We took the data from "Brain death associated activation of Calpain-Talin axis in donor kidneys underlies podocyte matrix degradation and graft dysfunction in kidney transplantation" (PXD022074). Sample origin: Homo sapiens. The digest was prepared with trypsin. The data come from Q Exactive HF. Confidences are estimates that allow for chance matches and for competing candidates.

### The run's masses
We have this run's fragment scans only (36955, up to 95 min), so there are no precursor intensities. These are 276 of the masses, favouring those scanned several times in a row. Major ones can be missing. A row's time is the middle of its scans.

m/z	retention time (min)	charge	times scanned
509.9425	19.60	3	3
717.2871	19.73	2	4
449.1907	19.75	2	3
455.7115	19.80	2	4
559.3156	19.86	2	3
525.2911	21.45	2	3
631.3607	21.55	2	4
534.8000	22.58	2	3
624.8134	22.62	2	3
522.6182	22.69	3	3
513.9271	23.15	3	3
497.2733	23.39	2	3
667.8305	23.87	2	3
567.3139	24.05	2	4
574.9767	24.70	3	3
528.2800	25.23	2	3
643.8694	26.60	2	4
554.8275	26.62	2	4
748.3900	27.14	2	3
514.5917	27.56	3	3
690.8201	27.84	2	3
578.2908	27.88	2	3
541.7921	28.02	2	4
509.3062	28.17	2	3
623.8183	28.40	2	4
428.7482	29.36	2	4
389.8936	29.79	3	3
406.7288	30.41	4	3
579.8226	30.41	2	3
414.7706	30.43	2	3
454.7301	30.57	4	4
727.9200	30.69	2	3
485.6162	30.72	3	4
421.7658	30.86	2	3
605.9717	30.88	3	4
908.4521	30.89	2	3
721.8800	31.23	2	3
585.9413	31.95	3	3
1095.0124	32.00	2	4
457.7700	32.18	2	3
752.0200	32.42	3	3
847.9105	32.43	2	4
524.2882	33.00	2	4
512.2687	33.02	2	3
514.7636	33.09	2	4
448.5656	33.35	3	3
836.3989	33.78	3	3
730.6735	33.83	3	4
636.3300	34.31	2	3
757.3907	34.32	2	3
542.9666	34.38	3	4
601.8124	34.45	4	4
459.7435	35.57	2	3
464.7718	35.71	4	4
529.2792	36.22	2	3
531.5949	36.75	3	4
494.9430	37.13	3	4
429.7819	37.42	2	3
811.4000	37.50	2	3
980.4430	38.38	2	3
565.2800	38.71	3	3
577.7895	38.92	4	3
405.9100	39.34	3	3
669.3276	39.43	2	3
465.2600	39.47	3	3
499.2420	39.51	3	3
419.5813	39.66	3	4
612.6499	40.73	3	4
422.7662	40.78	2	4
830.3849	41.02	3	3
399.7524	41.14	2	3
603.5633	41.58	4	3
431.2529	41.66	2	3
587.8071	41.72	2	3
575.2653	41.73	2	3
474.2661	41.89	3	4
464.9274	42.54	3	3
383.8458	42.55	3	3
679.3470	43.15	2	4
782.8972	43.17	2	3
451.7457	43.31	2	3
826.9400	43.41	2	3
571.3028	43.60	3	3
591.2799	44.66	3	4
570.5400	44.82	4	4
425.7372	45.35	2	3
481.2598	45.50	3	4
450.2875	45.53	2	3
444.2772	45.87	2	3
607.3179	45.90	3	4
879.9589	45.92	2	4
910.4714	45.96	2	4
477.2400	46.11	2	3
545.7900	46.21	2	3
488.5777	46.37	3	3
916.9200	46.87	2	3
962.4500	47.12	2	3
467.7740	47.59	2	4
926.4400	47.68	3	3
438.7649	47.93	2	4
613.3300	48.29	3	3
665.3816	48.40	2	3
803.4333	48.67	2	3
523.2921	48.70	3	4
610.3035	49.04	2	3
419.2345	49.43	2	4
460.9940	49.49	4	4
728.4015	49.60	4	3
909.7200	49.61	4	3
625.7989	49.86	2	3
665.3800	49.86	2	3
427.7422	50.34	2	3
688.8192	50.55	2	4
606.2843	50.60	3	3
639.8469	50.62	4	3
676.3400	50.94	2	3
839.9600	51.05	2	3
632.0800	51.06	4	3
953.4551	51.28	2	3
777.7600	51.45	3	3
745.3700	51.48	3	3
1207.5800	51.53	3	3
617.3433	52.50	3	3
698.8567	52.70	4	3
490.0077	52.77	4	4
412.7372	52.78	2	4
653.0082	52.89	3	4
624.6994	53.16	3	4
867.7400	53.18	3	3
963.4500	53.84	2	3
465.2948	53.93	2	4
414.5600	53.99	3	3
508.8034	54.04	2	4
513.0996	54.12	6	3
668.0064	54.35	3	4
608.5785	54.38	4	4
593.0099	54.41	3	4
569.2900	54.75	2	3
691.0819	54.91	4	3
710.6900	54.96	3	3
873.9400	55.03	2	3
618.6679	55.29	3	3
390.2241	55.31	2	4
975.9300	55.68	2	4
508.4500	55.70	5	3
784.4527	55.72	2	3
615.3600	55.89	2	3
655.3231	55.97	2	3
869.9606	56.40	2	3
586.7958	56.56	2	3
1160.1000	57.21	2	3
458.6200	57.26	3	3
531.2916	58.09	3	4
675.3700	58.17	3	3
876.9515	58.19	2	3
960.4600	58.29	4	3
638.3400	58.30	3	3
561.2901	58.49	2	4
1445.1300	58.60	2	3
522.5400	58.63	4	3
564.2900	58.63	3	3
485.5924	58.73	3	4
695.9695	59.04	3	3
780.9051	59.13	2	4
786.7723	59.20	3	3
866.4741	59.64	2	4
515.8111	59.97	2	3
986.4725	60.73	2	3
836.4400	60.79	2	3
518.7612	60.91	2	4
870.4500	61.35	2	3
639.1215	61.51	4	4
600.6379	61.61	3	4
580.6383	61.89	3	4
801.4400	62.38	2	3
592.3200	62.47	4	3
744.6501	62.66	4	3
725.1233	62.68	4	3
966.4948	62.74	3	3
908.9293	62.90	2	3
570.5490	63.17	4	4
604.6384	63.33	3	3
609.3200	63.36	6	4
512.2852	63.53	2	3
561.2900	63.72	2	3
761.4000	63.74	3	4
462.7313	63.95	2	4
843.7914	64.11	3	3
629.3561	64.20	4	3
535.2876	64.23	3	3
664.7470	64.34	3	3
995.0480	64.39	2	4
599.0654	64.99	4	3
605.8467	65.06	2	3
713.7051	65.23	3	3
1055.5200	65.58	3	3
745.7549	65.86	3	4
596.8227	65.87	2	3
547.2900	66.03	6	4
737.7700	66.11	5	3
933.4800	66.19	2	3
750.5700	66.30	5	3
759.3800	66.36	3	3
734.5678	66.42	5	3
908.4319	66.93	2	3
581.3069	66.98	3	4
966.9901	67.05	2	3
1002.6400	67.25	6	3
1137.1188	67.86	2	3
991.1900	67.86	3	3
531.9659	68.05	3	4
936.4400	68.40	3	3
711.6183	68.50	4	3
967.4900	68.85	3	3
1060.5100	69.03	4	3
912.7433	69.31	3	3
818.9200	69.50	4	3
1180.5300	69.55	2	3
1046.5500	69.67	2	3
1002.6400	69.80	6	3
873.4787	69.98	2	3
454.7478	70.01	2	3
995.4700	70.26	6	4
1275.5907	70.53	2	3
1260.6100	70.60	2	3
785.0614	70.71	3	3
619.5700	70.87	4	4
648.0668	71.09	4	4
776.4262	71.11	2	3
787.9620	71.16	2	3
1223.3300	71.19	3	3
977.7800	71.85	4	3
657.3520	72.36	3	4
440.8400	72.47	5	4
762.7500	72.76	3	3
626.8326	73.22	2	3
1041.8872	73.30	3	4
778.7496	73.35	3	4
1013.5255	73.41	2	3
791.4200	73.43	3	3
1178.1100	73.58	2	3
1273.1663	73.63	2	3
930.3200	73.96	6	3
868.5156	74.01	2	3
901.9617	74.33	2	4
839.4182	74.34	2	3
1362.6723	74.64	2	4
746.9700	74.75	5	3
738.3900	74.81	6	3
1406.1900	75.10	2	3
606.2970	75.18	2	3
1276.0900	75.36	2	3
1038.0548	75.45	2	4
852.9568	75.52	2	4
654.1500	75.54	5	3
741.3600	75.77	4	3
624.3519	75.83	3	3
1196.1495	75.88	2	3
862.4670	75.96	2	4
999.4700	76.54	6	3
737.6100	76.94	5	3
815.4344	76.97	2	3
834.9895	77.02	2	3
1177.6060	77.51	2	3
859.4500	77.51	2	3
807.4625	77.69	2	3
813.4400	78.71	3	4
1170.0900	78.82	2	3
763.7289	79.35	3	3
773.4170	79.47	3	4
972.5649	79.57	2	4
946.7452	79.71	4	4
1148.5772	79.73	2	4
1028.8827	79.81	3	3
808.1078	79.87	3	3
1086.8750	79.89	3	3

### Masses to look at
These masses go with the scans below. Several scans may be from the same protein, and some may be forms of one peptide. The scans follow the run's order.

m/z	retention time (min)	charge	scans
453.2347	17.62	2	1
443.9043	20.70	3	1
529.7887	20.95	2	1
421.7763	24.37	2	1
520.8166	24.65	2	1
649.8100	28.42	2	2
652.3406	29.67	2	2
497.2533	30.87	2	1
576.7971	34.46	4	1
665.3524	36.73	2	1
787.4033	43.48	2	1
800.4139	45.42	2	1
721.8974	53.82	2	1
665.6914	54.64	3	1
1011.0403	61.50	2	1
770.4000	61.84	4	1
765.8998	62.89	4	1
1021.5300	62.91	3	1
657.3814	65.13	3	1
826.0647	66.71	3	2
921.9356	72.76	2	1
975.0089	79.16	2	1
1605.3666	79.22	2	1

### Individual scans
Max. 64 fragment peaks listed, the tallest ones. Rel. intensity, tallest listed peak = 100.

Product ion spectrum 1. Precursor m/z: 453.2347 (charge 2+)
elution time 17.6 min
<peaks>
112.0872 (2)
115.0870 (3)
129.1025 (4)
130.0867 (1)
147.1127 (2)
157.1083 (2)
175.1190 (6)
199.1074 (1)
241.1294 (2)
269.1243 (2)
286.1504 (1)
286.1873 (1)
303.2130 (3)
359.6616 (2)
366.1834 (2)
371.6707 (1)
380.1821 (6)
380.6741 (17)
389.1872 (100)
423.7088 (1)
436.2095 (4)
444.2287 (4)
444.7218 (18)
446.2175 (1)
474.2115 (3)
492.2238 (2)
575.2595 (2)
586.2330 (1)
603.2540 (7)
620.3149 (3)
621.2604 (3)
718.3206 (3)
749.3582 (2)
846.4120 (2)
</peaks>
Fragment ions: y1 147.1127, y2 303.2130, y5 620.3149, y6 749.3582, b2 286.1504, b4 474.2115, b5 603.2540, b6 2+ 380.1821, y1-H2O 129.1025, y1-NH3 130.0867, y2-NH3 286.1873, b2-NH3 269.1243, b5-NH3 586.2330, b6-NH3 2+ 371.6707, a4 446.2175, a5 575.2595, prec-H2O 2+ 444.2287, prec-NH3 2+ 444.7218, immonium R-NH3 112.0872
Top hit: REGMERK (confidence 99%)
Protein: Malate dehydrogenase, cytoplasmic (MDH1, P40925)

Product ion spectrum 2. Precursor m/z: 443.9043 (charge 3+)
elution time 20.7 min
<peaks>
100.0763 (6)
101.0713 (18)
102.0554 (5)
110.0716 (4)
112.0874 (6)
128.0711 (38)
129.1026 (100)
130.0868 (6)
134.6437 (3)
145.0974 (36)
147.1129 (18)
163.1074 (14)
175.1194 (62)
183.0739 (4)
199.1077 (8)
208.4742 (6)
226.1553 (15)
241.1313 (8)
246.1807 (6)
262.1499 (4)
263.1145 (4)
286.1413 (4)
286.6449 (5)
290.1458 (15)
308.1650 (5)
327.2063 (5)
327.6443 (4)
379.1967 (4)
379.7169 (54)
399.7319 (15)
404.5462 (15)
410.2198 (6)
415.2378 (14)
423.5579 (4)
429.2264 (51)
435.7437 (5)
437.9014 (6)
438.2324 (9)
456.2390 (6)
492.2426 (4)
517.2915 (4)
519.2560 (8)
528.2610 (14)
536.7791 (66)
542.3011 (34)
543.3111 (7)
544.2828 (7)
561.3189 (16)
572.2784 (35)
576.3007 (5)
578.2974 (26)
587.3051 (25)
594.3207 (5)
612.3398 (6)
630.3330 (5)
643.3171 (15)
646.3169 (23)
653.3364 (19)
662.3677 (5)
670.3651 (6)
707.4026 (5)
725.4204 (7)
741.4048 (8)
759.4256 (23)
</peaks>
Fragment ions: y1 175.1194, y2 290.1458, y6 2+ 379.7169, y9 2+ 536.7791, y10 3+ 410.2198, b5 572.2784, b5 2+ 286.6449, b6 643.3171, b10 2+ 578.2974, y4-NH3 542.3011, y5-NH3 670.3651, y6-NH3 741.4048, y9-NH3 2+ 528.2610, b2-NH3 241.1313, a5 544.2828, prec-H2O 3+ 437.9014, prec-NH3 3+ 438.2324, immonium Q 101.0713, immonium E 102.0554, immonium R-NH3 112.0874
Top hit: TRGQEAQLRDR (confidence 99%)
Protein: Nuclear receptor-interacting protein 2 (NRIP2, Q9BQI9)

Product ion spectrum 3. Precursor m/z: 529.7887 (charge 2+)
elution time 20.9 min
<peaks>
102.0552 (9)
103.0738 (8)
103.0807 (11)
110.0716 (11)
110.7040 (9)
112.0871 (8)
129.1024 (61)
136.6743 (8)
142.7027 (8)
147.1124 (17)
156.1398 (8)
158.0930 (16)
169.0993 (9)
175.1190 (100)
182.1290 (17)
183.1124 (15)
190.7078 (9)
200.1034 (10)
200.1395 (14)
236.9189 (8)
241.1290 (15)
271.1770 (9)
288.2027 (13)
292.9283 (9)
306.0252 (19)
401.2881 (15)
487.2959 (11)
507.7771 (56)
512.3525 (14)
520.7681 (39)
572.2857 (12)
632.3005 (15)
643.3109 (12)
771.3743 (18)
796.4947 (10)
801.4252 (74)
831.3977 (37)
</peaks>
Compared with scan 2, this peptide measures about 271.13 Da lighter. Recurring here: that scan's b5, b6 and y1.
Fragment ions: y1 175.1190, y2 288.2027, y4 487.2959, y7 801.4252, b5 572.2857, b6 643.3109, b7 771.3743, y1-NH3 158.0930, y2-NH3 271.1770, b2-NH3 241.1290, immonium E 102.0552, immonium R-NH3 112.0871
Top hit: TRGQEAQLR (confidence 99%)
Protein: Nuclear receptor-interacting protein 2 (NRIP2, Q9BQI9)

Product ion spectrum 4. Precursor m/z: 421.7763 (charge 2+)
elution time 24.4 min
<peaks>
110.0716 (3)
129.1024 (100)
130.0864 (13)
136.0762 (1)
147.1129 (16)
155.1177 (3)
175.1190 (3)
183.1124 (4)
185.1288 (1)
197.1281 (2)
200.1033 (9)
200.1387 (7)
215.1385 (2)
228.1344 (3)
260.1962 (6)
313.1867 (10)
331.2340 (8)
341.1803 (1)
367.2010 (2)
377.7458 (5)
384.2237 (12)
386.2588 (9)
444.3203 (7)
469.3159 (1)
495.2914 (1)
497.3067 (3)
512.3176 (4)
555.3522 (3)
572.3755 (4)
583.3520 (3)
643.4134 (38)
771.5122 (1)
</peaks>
Fragment ions: y1 147.1129, y2 260.1962, y3 331.2340, y4 444.3203, y5 572.3755, y6 643.4134, y7 771.5122, y7 2+ 386.2588, b2 200.1387, b5 512.3176, b6 583.3520, y1-H2O 129.1024, y1-NH3 130.0864, y5-NH3 555.3522, y7-NH3 2+ 377.7458, b2-NH3 183.1124, b5-NH3 495.2914, internal IA 185.1288, internal AQ 200.1033, internal AQI 313.1867, internal AQIA 384.2237
Top hit: AKAQIALK (confidence 99%)
Protein: Malate dehydrogenase, cytoplasmic (MDH1, P40925)

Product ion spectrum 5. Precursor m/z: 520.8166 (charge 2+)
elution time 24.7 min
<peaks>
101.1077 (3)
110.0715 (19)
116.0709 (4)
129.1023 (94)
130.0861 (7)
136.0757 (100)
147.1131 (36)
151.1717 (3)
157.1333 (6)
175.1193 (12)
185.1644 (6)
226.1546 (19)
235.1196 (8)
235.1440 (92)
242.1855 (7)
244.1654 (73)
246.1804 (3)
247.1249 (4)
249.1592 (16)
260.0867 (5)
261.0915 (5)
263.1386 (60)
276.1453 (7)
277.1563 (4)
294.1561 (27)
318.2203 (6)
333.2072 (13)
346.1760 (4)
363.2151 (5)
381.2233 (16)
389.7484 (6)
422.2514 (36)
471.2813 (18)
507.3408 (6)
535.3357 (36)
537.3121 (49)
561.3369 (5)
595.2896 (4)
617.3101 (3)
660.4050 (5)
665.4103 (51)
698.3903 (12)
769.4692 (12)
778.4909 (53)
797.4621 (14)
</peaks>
Fragment ions: y1 147.1131, y2 244.1654, y3 381.2233, y5 537.3121, y6 665.4103, y6 2+ 333.2072, y7 778.4909, y7 2+ 389.7484, y8 2+ 471.2813, b2 263.1386, b5 561.3369, b6 660.4050, b7 797.4621, y1-H2O 129.1023, y1-NH3 130.0861, y2-H2O 226.1546, y3-H2O 363.2151, a2 235.1440, a7 769.4692, internal HP 235.1196, internal LK 242.1855, internal YL-CO 249.1592, internal YL 277.1563, internal GVH 294.1561, internal KGVH 422.2514, immonium K 101.1077, immonium H 110.0715, immonium Y 136.0757
Top hit: VYLKGVHPK (confidence 99%)
Protein: NADH-cytochrome b5 reductase 1 (CYB5R1, Q9UHQ9)

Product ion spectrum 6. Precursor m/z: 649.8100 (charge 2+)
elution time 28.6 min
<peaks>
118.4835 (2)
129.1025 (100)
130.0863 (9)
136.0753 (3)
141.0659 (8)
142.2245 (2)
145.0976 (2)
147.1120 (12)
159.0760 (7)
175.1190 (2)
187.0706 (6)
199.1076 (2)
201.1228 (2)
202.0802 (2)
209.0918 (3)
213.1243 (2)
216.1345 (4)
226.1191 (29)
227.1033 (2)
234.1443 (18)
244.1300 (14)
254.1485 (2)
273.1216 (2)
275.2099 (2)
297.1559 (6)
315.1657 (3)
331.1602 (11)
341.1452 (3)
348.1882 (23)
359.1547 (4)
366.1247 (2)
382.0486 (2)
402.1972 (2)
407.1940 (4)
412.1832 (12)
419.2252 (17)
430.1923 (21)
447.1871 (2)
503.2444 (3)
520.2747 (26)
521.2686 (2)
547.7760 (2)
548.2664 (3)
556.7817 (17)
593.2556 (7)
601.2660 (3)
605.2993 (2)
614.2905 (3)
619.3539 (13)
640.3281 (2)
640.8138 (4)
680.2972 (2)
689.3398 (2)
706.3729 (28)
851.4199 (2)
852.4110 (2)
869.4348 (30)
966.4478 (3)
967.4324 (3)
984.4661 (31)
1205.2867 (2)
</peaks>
Fragment ions: y1 147.1120, y2 234.1443, y7 869.4348, y10 2+ 593.2556, b2 201.1228, b3 315.1657, b4 430.1923, b7 2+ 412.1832, y1-H2O 129.1025, y1-NH3 130.0863, y2-H2O 216.1345, y7-H2O 851.4199, y8-H2O 966.4478, y8-NH3 967.4324, b3-H2O 297.1559, a4 402.1972
Top hit: LSNDHQQNQSK (confidence 98%)
Protein: Histone-lysine N-methyltransferase KMT5B (KMT5B, Q4FZB7)

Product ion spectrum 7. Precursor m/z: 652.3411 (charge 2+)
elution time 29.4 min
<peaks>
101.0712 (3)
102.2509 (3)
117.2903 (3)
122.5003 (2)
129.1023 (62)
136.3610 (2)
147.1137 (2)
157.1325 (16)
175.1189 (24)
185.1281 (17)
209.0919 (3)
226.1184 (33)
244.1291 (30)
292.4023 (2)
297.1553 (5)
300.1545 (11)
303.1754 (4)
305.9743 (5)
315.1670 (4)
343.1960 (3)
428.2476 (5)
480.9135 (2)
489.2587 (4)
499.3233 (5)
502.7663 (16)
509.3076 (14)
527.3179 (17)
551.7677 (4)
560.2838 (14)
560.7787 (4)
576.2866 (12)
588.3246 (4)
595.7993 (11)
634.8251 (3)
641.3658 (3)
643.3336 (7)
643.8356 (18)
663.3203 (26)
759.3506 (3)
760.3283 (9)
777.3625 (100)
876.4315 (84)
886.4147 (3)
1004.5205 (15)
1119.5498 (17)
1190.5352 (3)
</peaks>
Fragment ions: y1 175.1189, y2 303.1754, y3 489.2587, y4 576.2866, y5 663.3203, y6 777.3625, y7 876.4315, y8 1004.5205, y8 2+ 502.7663, y9 1119.5498, y9 2+ 560.2838, y10 2+ 595.7993, b2 185.1281, b3 300.1545, b4 428.2476, b5 527.3179, b6 641.3658, y6-H2O 759.3506, y6-NH3 760.3283, y9-NH3 2+ 551.7677, b5-H2O 509.3076, a2 157.1325, a5 499.3233, prec-H2O 2+ 643.3336, internal DK 244.1291, internal ADK 315.1670, internal DKV 343.1960, immonium Q 101.0712
Top hit: LADKVNSSWQR (confidence 99%)
Protein: Pyridoxal phosphate homeostasis protein (PLPBP, O94903)

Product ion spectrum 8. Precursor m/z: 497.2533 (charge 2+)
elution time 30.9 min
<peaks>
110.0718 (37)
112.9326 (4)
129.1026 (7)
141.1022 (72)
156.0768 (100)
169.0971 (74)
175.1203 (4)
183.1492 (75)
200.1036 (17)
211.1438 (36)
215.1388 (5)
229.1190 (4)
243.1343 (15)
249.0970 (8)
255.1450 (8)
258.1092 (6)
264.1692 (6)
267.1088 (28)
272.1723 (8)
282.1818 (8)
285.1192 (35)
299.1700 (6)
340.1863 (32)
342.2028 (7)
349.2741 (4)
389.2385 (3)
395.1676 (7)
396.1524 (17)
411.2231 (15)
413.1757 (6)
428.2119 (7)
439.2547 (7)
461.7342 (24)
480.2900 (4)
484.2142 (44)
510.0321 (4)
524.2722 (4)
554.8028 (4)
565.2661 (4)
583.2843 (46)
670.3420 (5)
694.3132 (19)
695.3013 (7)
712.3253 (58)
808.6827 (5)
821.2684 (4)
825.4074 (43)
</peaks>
Fragment ions: y1 156.0768, y2 285.1192, y3 413.1757, y4 484.2142, y5 583.2843, y6 712.3253, y7 825.4074, y8 2+ 461.7342, b2 169.0971, b3 282.1818, b4 411.2231, y2-H2O 267.1088, y3-H2O 395.1676, y3-NH3 396.1524, y6-H2O 694.3132, y6-NH3 695.3013, b3-H2O 264.1692, a2 141.1022, internal PL-CO 183.1492, internal AQ 200.1036, internal PL 211.1438, internal LE-CO 215.1388, internal EV 229.1190, internal LE 243.1343, internal QE 258.1092, internal VAQ 299.1700, internal PLE 340.1863, internal LEV 342.2028, internal EVAQ 428.2119, internal PLEV 439.2547, immonium H 110.0718
Top hit: APLEVAQEH (confidence 99%)
Protein: Pyridoxal phosphate homeostasis protein (PLPBP, O94903)

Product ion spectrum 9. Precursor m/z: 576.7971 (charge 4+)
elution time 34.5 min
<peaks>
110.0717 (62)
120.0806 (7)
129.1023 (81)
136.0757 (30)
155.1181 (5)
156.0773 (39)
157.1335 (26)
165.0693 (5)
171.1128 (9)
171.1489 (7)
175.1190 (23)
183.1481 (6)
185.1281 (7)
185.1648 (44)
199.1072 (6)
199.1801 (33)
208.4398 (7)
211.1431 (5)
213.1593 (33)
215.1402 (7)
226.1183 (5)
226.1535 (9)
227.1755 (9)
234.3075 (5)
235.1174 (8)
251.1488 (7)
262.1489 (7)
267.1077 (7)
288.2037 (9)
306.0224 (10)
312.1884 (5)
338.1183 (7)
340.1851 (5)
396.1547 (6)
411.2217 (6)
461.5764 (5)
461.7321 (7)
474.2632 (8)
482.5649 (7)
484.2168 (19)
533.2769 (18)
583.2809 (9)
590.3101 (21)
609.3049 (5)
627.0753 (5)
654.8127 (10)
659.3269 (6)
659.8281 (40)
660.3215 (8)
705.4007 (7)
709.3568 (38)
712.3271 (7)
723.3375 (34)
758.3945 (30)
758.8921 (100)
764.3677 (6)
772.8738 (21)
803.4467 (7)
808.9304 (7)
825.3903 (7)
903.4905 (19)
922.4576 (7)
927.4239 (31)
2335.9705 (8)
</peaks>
Relative to scan 8, this peptide measures about 1310.67 Da heavier. Recurring here: scan 8's y1, y4, y5, y6 and y8 2+.
Fragment ions: y1 156.0773, y4 484.2168, y5 583.2809, y6 712.3271, y8 922.4576, y8 2+ 461.7321, b2 226.1535, b13 3+ 461.5764, y2-H2O 267.1077, y3-NH3 396.1547, y12-NH3 2+ 659.8281, internal PLE 340.1851, internal APLE 411.2217, immonium H 110.0717
Top hit: KPTPDKC[+57.0215]AADVKAPLEVAQEH (confidence 90%)
Protein: Pyridoxal phosphate homeostasis protein (PLPBP, O94903)

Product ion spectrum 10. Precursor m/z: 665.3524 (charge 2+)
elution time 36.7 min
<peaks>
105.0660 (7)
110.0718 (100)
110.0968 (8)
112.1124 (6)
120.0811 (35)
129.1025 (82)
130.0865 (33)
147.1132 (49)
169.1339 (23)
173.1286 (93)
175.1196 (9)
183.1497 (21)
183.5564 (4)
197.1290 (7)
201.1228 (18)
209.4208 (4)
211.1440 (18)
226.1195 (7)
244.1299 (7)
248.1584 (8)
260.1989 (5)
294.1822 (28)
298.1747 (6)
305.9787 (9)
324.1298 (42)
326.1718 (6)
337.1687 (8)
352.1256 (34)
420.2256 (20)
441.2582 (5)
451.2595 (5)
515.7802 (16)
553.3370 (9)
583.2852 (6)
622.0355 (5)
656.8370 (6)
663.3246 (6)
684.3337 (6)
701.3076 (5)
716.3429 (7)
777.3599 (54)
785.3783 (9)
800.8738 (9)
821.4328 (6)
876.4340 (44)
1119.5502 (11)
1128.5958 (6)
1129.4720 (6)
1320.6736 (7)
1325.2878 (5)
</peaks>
Relative to scan 7, the neutral mass is about 26.02 Da heavier. Shared peaks include scan 7's y1, y5, y6, y7 and y9. Moved by the same mass: scan 7's b2 to 211.1440, b3 to 326.1718, b5 to 553.3370.
Fragment ions: y1 175.1196, y5 663.3246, y6 777.3599, y7 876.4340, y9 1119.5502, b2 211.1440, b3 326.1718, b5 553.3370, a1 112.1124, a2 183.1497, a3 298.1747, prec-NH3 2+ 656.8370
Top hit: [+26.0157]-LADKVNSSWQR (confidence 80%); else other (confidence 20%)
Protein: Pyridoxal phosphate homeostasis protein (PLPBP, O94903), if the peptide is right

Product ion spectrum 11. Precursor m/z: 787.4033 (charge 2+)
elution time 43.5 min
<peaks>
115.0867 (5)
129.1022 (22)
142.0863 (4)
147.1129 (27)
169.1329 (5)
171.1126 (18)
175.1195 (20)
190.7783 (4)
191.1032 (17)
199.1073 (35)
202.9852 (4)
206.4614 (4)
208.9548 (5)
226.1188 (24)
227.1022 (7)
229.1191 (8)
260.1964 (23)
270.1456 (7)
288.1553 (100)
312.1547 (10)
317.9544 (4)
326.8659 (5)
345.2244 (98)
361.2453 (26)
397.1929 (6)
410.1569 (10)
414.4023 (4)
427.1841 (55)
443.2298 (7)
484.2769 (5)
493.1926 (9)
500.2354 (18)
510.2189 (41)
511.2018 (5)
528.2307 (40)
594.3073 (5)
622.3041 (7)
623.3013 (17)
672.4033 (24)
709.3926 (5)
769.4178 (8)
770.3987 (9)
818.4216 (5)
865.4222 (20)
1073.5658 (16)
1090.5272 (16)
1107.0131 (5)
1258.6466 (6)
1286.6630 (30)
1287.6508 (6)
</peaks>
Fragment ions: y2 191.1032, y3 288.1553, y5 484.2769, y7 709.3926, b9 865.4222, b11 1090.5272, b12 2+ 594.3073, b13 1286.6630, y3-H2O 270.1456, b3-NH3 226.1188, internal PPAM 397.1929, internal PPAMPQ 622.3041
Top hit: GGKPEPPAMPQPVPTA (confidence 90%)
Protein: Small ribosomal subunit protein uS3 (RPS3, P23396)

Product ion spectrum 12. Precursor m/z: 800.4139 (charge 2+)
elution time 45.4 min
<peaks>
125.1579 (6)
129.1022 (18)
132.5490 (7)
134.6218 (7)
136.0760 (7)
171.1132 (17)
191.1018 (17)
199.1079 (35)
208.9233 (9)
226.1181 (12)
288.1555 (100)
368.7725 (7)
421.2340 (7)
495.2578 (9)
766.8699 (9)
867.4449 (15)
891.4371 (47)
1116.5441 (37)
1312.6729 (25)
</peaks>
Fragment ions: y2 191.1018, y3 288.1555, b5 495.2578, b9 891.4371, b11 1116.5441, b13 1312.6729, internal PT-CO 171.1132, internal PT 199.1079, internal PQ 226.1181
Top hit: [+26.0157]-GGKPEPPAMPQPVPTA (confidence 25%); else other (confidence 75%)
Protein: Small ribosomal subunit protein uS3 (RPS3, P23396), if the peptide is right

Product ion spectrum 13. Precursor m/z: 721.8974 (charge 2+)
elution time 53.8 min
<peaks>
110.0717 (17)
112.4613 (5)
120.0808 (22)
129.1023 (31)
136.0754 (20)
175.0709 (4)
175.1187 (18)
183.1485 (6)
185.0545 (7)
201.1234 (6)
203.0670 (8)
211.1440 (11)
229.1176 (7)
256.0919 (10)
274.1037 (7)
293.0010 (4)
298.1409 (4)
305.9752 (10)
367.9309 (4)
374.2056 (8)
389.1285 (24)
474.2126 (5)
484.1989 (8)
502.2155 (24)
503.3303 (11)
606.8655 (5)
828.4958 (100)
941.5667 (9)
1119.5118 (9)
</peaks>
Fragment ions: y1 175.1187, y4 503.3303, y7 828.4958, y8 941.5667, b2 203.0670, b3 274.1037, b4 389.1285, b5 502.2155, b2-H2O 185.0545, b3-H2O 256.0919, b5-H2O 484.1989, a2 175.0709, internal LP-CO 183.1485, internal SL 201.1234, internal LP 211.1440, internal DL 229.1176
Top hit: DSADLLPLDSLKR (confidence 99%)
Protein: Nuclear receptor-interacting protein 2 (NRIP2, Q9BQI9)

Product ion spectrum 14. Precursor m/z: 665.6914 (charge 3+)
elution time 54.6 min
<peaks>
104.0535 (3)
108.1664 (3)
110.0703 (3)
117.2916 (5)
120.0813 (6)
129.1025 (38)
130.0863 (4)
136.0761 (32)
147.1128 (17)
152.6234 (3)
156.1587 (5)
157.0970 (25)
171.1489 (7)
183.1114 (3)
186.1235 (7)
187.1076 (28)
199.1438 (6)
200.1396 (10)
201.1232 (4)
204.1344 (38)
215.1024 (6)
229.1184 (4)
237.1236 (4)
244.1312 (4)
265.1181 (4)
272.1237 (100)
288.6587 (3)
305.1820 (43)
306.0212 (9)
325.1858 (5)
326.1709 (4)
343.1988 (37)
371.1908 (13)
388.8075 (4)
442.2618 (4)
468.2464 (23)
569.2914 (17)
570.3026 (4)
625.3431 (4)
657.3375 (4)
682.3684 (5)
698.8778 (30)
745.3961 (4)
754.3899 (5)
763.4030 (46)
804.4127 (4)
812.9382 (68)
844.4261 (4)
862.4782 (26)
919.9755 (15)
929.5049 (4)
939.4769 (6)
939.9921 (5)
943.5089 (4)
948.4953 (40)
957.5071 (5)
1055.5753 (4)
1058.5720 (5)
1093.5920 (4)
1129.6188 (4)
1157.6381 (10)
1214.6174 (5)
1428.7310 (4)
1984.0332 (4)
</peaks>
Fragment ions: y1 147.1128, y2 204.1344, y3 305.1820, y4 468.2464, y5 569.2914, y6 682.3684, y11 1093.5920, y12 2+ 625.3431, y13 2+ 698.8778, y14 2+ 763.4030, y15 2+ 812.9382, y16 2+ 862.4782, y17 2+ 919.9755, y18 2+ 948.4953, b2 157.0970, b3 272.1237, b4 371.1908, b13 2+ 657.3375, y1-NH3 130.0863, y2-H2O 186.1235, y2-NH3 187.1076, y14-H2O 2+ 754.3899, y15-NH3 2+ 804.4127, y18-H2O 2+ 939.4769, y18-NH3 2+ 939.9921, a2 129.1025, a3 244.1312, a4 343.1988, internal VV-CO 171.1489, internal VV 199.1438, internal VE-CO 201.1232, internal DV 215.1024, internal VE 229.1184, internal TY-CO 237.1236, internal TY 265.1181, immonium F 120.0813, immonium Y 136.0761
Top hit: VGDVVEFRGPSGLLTYTGK (confidence 99%)
Protein: NADH-cytochrome b5 reductase 1 (CYB5R1, Q9UHQ9)

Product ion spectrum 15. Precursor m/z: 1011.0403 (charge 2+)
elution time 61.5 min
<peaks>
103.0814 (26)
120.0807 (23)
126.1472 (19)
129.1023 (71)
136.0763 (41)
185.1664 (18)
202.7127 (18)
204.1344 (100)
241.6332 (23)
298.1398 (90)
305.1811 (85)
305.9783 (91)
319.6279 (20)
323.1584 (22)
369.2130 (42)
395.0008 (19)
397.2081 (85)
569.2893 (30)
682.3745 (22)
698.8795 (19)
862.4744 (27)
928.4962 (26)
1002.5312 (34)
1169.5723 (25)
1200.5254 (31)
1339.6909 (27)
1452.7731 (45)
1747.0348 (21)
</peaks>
Against scan 14, this peptide measures about 26.01 Da heavier. The peaks in common include scan 14's y2, y3, y5, y6, y13 2+ and y16 2+. Shifted by that mass: scan 14's b3 to 298.1398, b4 to 397.2081.
Fragment ions: y2 204.1344, y3 305.1811, y5 569.2893, y6 682.3745, y13 2+ 698.8795, y16 2+ 862.4744, b3 298.1398, b4 397.2081, b8 928.4962, b11 1169.5723, b13 1339.6909, b14 1452.7731, y1-H2O 129.1023, a4 369.2130, prec-NH3 2+ 1002.5312, immonium F 120.0807, immonium Y 136.0763
Top hit: [+26.0157]-VGDVVEFRGPSGLLTYTGK (confidence 85%); else other (confidence 15%)
Protein: NADH-cytochrome b5 reductase 1 (CYB5R1, Q9UHQ9)

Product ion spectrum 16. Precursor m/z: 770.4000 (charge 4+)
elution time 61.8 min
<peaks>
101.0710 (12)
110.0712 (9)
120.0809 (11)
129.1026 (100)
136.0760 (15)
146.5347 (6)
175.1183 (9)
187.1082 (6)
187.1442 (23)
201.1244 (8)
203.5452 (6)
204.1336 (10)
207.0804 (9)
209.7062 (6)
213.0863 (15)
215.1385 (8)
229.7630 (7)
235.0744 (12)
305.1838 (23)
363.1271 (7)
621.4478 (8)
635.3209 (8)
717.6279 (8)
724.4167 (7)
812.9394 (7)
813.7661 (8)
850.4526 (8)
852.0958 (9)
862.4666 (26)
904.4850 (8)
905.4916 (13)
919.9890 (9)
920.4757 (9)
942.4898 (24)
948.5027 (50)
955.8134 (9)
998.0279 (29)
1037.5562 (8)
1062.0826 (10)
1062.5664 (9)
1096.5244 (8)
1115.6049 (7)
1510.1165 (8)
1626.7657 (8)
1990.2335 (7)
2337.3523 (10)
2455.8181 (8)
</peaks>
Fragment ions: y2 204.1336, y3 305.1838, y15 2+ 812.9394, y16 2+ 862.4666, y17 2+ 919.9890, y18 2+ 948.5027, y19 2+ 998.0279, y20 2+ 1062.0826, y25 3+ 905.4916, b2 235.0744, b3 363.1271, y1-H2O 129.1026, y2-NH3 187.1082, a2 207.0804, immonium Q 101.0710, immonium F 120.0809, immonium Y 136.0760
Top hit: M[+15.9949]SQYLDSLKVGDVVEFRGPSGLLTYTGK picked at isotope +2 (confidence 90%)
Protein: NADH-cytochrome b5 reductase 1 (CYB5R1, Q9UHQ9)

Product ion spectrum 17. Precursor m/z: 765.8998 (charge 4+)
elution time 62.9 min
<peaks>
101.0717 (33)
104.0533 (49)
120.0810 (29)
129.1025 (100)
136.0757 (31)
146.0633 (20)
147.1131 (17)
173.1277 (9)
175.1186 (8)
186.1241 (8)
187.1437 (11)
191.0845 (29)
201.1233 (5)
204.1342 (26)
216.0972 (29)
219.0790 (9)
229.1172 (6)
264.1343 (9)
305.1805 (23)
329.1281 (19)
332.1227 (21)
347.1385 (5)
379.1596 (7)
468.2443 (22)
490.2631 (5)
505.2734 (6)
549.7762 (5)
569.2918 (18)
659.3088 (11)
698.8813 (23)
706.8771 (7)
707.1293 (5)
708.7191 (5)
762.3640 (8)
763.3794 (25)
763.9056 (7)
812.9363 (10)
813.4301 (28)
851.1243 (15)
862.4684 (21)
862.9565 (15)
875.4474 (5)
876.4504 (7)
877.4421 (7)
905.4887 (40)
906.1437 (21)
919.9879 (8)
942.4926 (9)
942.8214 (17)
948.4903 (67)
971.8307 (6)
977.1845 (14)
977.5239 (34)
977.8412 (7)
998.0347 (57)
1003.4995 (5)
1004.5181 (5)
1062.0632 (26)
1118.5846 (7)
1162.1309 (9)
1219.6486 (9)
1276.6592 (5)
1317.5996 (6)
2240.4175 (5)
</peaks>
Against scan 14, the neutral mass is about 1065.52 Da heavier. Recurring here: that scan's y3, y4, y5, y13 2+, y15 2+, y16 2+, y17 2+ and y18 2+.
Fragment ions: y1 147.1131, y2 204.1342, y3 305.1805, y4 468.2443, y5 569.2918, y13 2+ 698.8813, y15 2+ 812.9363, y16 2+ 862.4684, y17 2+ 919.9879, y18 2+ 948.4903, y19 2+ 998.0347, y20 2+ 1062.0632, y22 2+ 1162.1309, y23 2+ 1219.6486, y23 3+ 813.4301, y24 3+ 851.1243, y25 3+ 905.4887, y27 3+ 977.1845, b2 219.0790, b3 347.1385, y1-H2O 129.1025, y2-H2O 186.1241, b3-H2O 329.1281, a2 191.0845, internal SL-CO 173.1277, internal SL 201.1233, internal SQ 216.0972, internal LD 229.1172, internal SQY 379.1596, immonium Q 101.0717, immonium M 104.0533, immonium F 120.0810, immonium Y 136.0757, y27 3+ M+1 977.5239
Top hit: MSQYLDSLKVGDVVEFRGPSGLLTYTGK (confidence 99%)
Protein: NADH-cytochrome b5 reductase 1 (CYB5R1, Q9UHQ9)

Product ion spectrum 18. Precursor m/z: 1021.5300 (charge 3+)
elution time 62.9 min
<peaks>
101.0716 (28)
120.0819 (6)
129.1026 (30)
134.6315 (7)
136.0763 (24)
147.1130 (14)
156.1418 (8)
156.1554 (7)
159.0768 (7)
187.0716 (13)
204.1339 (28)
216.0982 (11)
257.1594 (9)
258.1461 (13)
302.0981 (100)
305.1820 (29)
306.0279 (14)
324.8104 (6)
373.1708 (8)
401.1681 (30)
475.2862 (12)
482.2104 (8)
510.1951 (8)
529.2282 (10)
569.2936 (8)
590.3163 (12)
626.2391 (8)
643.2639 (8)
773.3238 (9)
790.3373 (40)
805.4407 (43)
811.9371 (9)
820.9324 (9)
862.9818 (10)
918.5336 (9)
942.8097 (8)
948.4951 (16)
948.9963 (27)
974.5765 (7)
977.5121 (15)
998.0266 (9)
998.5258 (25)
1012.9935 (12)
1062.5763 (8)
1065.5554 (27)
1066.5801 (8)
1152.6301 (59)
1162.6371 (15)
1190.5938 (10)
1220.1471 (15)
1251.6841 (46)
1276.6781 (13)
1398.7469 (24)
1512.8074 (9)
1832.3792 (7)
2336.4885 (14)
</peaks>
Fragment ions: y1 147.1130, y2 204.1339, y3 305.1820, y5 569.2936, y18 2+ 948.4951, y19 2+ 998.0266, b4 510.1951, b18 2+ 1012.9935, y1-H2O 129.1026, immonium Q 101.0716, immonium F 120.0819, immonium Y 136.0763, y18 2+ M+1 948.9963, y19 2+ M+1 998.5258
Top hit: MSQYLDSLKVGDVVEFRGPSGLLTYTGK picked at isotope +2 (confidence 90%)
Protein: NADH-cytochrome b5 reductase 1 (CYB5R1, Q9UHQ9)

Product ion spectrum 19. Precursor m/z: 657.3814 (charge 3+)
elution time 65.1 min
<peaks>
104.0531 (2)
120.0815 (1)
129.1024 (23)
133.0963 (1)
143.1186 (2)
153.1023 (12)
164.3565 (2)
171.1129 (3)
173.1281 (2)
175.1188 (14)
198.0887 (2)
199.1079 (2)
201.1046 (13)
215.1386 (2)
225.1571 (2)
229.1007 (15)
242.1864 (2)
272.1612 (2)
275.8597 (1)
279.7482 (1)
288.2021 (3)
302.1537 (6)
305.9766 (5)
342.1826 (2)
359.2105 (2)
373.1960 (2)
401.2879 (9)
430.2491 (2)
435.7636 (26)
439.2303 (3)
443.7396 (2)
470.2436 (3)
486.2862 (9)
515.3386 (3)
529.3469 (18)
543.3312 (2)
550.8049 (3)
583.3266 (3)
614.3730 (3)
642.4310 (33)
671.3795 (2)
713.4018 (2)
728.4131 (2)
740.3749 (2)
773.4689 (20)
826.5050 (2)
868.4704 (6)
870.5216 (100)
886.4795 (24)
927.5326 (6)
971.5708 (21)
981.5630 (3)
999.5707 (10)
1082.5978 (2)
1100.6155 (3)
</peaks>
Fragment ions: y1 175.1188, y2 288.2021, y3 401.2879, y4 529.3469, y5 642.4310, y6 773.4689, y7 870.5216, y7 2+ 435.7636, y8 971.5708, y8 2+ 486.2862, b2 242.1864, b4 430.2491, b5 543.3312, b6 614.3730, b7 671.3795, b8 728.4131, b10 886.4795, b10 2+ 443.7396, b11 999.5707, b12 1100.6155, b12 2+ 550.8049, b2-NH3 225.1571, b10-H2O 868.4704, b11-H2O 981.5630, b12-H2O 1082.5978, a5 515.3386, internal LG-CO 143.1186, internal LG 171.1129, internal TP 199.1079, internal PM-CO 201.1046, internal IT 215.1386, internal PM 229.1007, internal TGI 272.1612, internal LGM 302.1537, internal PML 342.1826, internal PMLQ 470.2436, internal PMLQL 583.3266, immonium M 104.0531
Top hit: KLGMIAGGTGITPMLQLIR (confidence 99%)
Protein: NADH-cytochrome b5 reductase 1 (CYB5R1, Q9UHQ9)

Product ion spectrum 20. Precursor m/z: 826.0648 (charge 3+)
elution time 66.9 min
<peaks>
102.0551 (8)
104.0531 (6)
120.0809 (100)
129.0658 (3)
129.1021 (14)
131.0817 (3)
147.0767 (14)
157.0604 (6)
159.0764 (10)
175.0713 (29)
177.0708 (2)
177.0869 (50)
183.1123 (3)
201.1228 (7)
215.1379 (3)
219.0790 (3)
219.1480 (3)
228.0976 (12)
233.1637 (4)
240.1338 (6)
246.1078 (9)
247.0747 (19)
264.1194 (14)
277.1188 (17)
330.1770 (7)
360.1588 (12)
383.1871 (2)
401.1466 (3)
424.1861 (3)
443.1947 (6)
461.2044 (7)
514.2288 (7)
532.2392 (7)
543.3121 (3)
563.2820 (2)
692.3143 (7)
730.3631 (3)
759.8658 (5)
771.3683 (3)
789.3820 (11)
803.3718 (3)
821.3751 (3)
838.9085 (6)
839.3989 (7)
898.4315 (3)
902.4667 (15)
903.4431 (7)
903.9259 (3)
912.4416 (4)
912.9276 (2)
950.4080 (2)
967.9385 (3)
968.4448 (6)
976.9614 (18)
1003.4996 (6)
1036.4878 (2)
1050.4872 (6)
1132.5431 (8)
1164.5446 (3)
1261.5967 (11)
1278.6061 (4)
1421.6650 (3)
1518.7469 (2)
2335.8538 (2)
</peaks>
Fragment ions: y2 177.0869, y3 264.1194, b2 247.0747, b3 360.1588, b4 461.2044, b5 532.2392, b7 789.3820, b8 902.4667, b9 1003.4996, b10 1132.5431, b11 1261.5967, b13 1518.7469, b13 2+ 759.8658, b15 2+ 838.9085, b16 2+ 912.4416, b17 2+ 976.9614, b18 2+ 1050.4872, y2-H2O 159.0764, y3-H2O 246.1078, y21-NH3 2+ 1164.5446, b4-H2O 443.1947, b5-H2O 514.2288, b7-H2O 771.3683, b16-H2O 2+ 903.4431, b16-NH3 2+ 903.9259, b17-NH3 2+ 968.4448, a2 219.0790, internal SS-CO 147.0767, internal SS-H2O 157.0604, internal SS 175.0713, internal LS-H2O 183.1123, internal LS 201.1228, internal LT 215.1379, internal FE 277.1188, internal FEF 424.1861, immonium E 102.0551, immonium M 104.0531, immonium F 120.0809
Top hit: MDLTAKELTEEKESAFEFLSSA (confidence 99%)
Protein: Malate dehydrogenase, cytoplasmic (MDH1, P40925)

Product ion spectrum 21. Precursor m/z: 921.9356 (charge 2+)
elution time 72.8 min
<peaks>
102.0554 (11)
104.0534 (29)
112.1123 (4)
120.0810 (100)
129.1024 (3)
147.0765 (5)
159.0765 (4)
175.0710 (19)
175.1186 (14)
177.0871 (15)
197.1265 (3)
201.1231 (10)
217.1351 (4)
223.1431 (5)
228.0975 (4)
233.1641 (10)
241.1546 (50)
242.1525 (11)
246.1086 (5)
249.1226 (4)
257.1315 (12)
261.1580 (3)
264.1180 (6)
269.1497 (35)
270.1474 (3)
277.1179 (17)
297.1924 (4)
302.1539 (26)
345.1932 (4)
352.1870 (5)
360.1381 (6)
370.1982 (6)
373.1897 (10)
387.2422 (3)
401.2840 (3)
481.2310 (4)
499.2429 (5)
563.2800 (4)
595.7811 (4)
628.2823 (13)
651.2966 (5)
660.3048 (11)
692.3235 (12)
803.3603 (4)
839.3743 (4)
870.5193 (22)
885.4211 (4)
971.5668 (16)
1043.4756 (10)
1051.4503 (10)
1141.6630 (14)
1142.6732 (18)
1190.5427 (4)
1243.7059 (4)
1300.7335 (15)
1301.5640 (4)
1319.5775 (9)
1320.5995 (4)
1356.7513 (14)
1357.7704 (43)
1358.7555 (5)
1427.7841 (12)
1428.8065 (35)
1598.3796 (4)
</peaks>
Compared with scan 20, this peptide measures about 633.32 Da lighter. Recurring here: scan 20's y2 and y3. Moved by the same mass, divided by the ion's charge: scan 20's b8 to 269.1497 (b2 here), b11 to 628.2823 (b5 here), b13 to 885.4211 (b7 here), b16 2+ to 595.7811 (b10 2+ here), b17 2+ to 660.3048 (b11 2+ here).
Fragment ions: y2 177.0871, y3 264.1180, b2 269.1497, b3 370.1982, b4 499.2429, b5 628.2823, b7 885.4211, b9 1043.4756, b10 1190.5427, b10 2+ 595.7811, b11 2+ 660.3048, y2-H2O 159.0765, y3-H2O 246.1086, b3-H2O 352.1870, b4-H2O 481.2310, b11-H2O 2+ 651.2966, a2 241.1546, internal TEE 360.1381, immonium E 102.0554, immonium F 120.0810
Top hit: [+26.0157]-ELTEEKESAFEFLSSA (confidence 90%)
Protein: Malate dehydrogenase, cytoplasmic (MDH1, P40925)

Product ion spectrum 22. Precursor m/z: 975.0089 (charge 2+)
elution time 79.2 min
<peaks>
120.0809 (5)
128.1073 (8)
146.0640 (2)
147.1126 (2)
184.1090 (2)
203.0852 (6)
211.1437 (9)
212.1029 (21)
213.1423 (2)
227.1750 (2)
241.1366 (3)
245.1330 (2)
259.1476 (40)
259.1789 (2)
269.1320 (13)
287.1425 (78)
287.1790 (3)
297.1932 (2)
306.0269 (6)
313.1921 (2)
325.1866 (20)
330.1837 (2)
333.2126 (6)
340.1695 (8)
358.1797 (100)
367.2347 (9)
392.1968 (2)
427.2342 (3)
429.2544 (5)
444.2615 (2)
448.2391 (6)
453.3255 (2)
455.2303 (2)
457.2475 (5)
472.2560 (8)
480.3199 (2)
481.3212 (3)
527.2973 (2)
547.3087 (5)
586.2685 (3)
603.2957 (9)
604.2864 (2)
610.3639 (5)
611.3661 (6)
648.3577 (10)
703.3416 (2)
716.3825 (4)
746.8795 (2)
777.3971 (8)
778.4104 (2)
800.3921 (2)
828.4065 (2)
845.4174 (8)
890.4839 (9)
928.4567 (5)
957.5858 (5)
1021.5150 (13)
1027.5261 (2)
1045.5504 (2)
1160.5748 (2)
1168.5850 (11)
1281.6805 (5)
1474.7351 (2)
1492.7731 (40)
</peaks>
Fragment ions: y1 147.1126, y3 333.2126, y4 448.2391, y5 547.3087, y6 648.3577, y7 777.3971, y8 890.4839, y9 1021.5150, y10 1168.5850, y11 1281.6805, y13 1492.7731, b2 287.1425, b3 358.1797, b4 457.2475, b2-H2O 269.1320, b3-H2O 340.1695, a2 259.1476, a3 330.1837, a4 429.2544, internal PN-CO 184.1090, internal PN 212.1029, internal ML 245.1330, internal PNL 325.1866, internal LFM 392.1968, internal PNLF 472.2560, internal PNLFM 603.2957, internal PNLFML 716.3825, immonium F 120.0809
Top hit: [+26.0157]-LM[+15.9949]AVPNLFMLETVDSVK (confidence 90%)
Protein: Pyridoxal phosphate homeostasis protein (PLPBP, O94903)

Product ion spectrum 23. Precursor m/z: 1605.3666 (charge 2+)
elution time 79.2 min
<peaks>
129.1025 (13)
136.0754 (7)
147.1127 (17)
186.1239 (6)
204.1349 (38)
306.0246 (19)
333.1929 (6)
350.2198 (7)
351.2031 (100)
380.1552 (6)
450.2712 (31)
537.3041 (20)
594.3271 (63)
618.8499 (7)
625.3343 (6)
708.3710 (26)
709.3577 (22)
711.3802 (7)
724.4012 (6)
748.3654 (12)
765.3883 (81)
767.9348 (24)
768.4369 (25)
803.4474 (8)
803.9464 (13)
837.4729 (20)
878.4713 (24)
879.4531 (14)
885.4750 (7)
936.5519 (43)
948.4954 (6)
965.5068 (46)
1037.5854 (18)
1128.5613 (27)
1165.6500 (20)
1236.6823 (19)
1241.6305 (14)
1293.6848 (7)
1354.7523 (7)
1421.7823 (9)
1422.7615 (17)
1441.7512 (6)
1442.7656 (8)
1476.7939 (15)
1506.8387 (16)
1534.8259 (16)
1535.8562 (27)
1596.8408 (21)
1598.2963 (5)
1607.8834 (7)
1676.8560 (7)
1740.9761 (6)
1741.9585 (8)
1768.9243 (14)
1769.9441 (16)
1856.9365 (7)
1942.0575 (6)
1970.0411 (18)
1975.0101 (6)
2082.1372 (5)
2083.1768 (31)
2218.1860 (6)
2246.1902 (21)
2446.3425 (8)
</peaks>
Fragment ions: y1 147.1127, y2 204.1349, y3 351.2031, y4 450.2712, y5 537.3041, y6 594.3271, y7 708.3710, y8 765.3883, y9 878.4713, y10 965.5068, y11 1128.5613, y12 1241.6305, y13 1354.7523, y14 1441.7512, b5 625.3343, b6 724.4012, b7 837.4729, b8 936.5519, b9 1037.5854, b11 1165.6500, b12 1236.6823, b14 1421.7823, b15 2+ 767.9348, b16 2+ 803.4474, b17 1768.9243, b20 2082.1372, y1-H2O 129.1025, y2-H2O 186.1239, y3-H2O 333.1929, y8-NH3 748.3654, y10-NH3 948.4954, prec-NH3 2+ 1596.8408, immonium Y 136.0754, b15 2+ M+1 768.4369, b16 2+ M+1 803.9464, y14 M+1 1442.7656
Top hit: [+42.0106]-SEPIRVLVTGAAGQIAYSLLYSIGNGSVFGK (confidence 99%)
Protein: Malate dehydrogenase, cytoplasmic (MDH1, P40925)

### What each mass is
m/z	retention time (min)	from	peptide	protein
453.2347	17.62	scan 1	REGMERK	MDH1
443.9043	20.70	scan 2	TRGQEAQLRDR	NRIP2
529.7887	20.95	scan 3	TRGQEAQLR	NRIP2
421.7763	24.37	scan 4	AKAQIALK	MDH1
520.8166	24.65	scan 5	VYLKGVHPK	CYB5R1
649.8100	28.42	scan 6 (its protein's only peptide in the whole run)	LSNDHQQNQSK	KMT5B (rests on one peptide)
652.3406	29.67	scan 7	LADKVNSSWQR	PLPBP
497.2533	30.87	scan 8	APLEVAQEH	PLPBP
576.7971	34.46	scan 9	KPTPDKC[+57.0215]AADVKAPLEVAQEH	PLPBP
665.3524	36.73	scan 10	[+26.0157]-LADKVNSSWQR (uncertain)	PLPBP, if the peptide is right
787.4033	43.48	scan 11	GGKPEPPAMPQPVPTA	RPS3
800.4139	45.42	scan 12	[+26.0157]-GGKPEPPAMPQPVPTA (only a guess)	RPS3, if the peptide is right
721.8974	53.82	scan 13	DSADLLPLDSLKR	NRIP2
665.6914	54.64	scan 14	VGDVVEFRGPSGLLTYTGK	CYB5R1
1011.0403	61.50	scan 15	[+26.0157]-VGDVVEFRGPSGLLTYTGK	CYB5R1
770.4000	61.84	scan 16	M[+15.9949]SQYLDSLKVGDVVEFRGPSGLLTYTGK picked at isotope +2	CYB5R1
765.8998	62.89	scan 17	MSQYLDSLKVGDVVEFRGPSGLLTYTGK	CYB5R1
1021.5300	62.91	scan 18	MSQYLDSLKVGDVVEFRGPSGLLTYTGK picked at isotope +2	CYB5R1
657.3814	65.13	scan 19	KLGMIAGGTGITPMLQLIR	CYB5R1
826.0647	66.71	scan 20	MDLTAKELTEEKESAFEFLSSA	MDH1
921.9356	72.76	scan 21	[+26.0157]-ELTEEKESAFEFLSSA	MDH1
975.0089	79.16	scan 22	[+26.0157]-LM[+15.9949]AVPNLFMLETVDSVK	PLPBP
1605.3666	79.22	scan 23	[+42.0106]-SEPIRVLVTGAAGQIAYSLLYSIGNGSVFGK	MDH1

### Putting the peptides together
- Scans 1, 4, 20, 21 and 23: 5 peptides of Malate dehydrogenase, cytoplasmic (MDH1, P40925). These scans cover residues 2-32, 93-99, 163-170 and 313-334 of its 334 residues.
- Scans 2, 3 and 13: 3 peptides of Nuclear receptor-interacting protein 2 (NRIP2, Q9BQI9). These scans cover residues 66-76 and 95-107 of its 281 residues.
- Scans 5, 14, 15, 16, 17, 18 and 19: 4 peptides of NADH-cytochrome b5 reductase 1 (CYB5R1, Q9UHQ9). These scans cover residues 116-124, 131-158 and 178-196 of its 305 residues.
- Scans 7, 8, 9 and 22: 4 peptides of Pyridoxal phosphate homeostasis protein (PLPBP, O94903). These scans cover residues 105-132 and 255-275 of its 275 residues. Scan 10 may belong here too.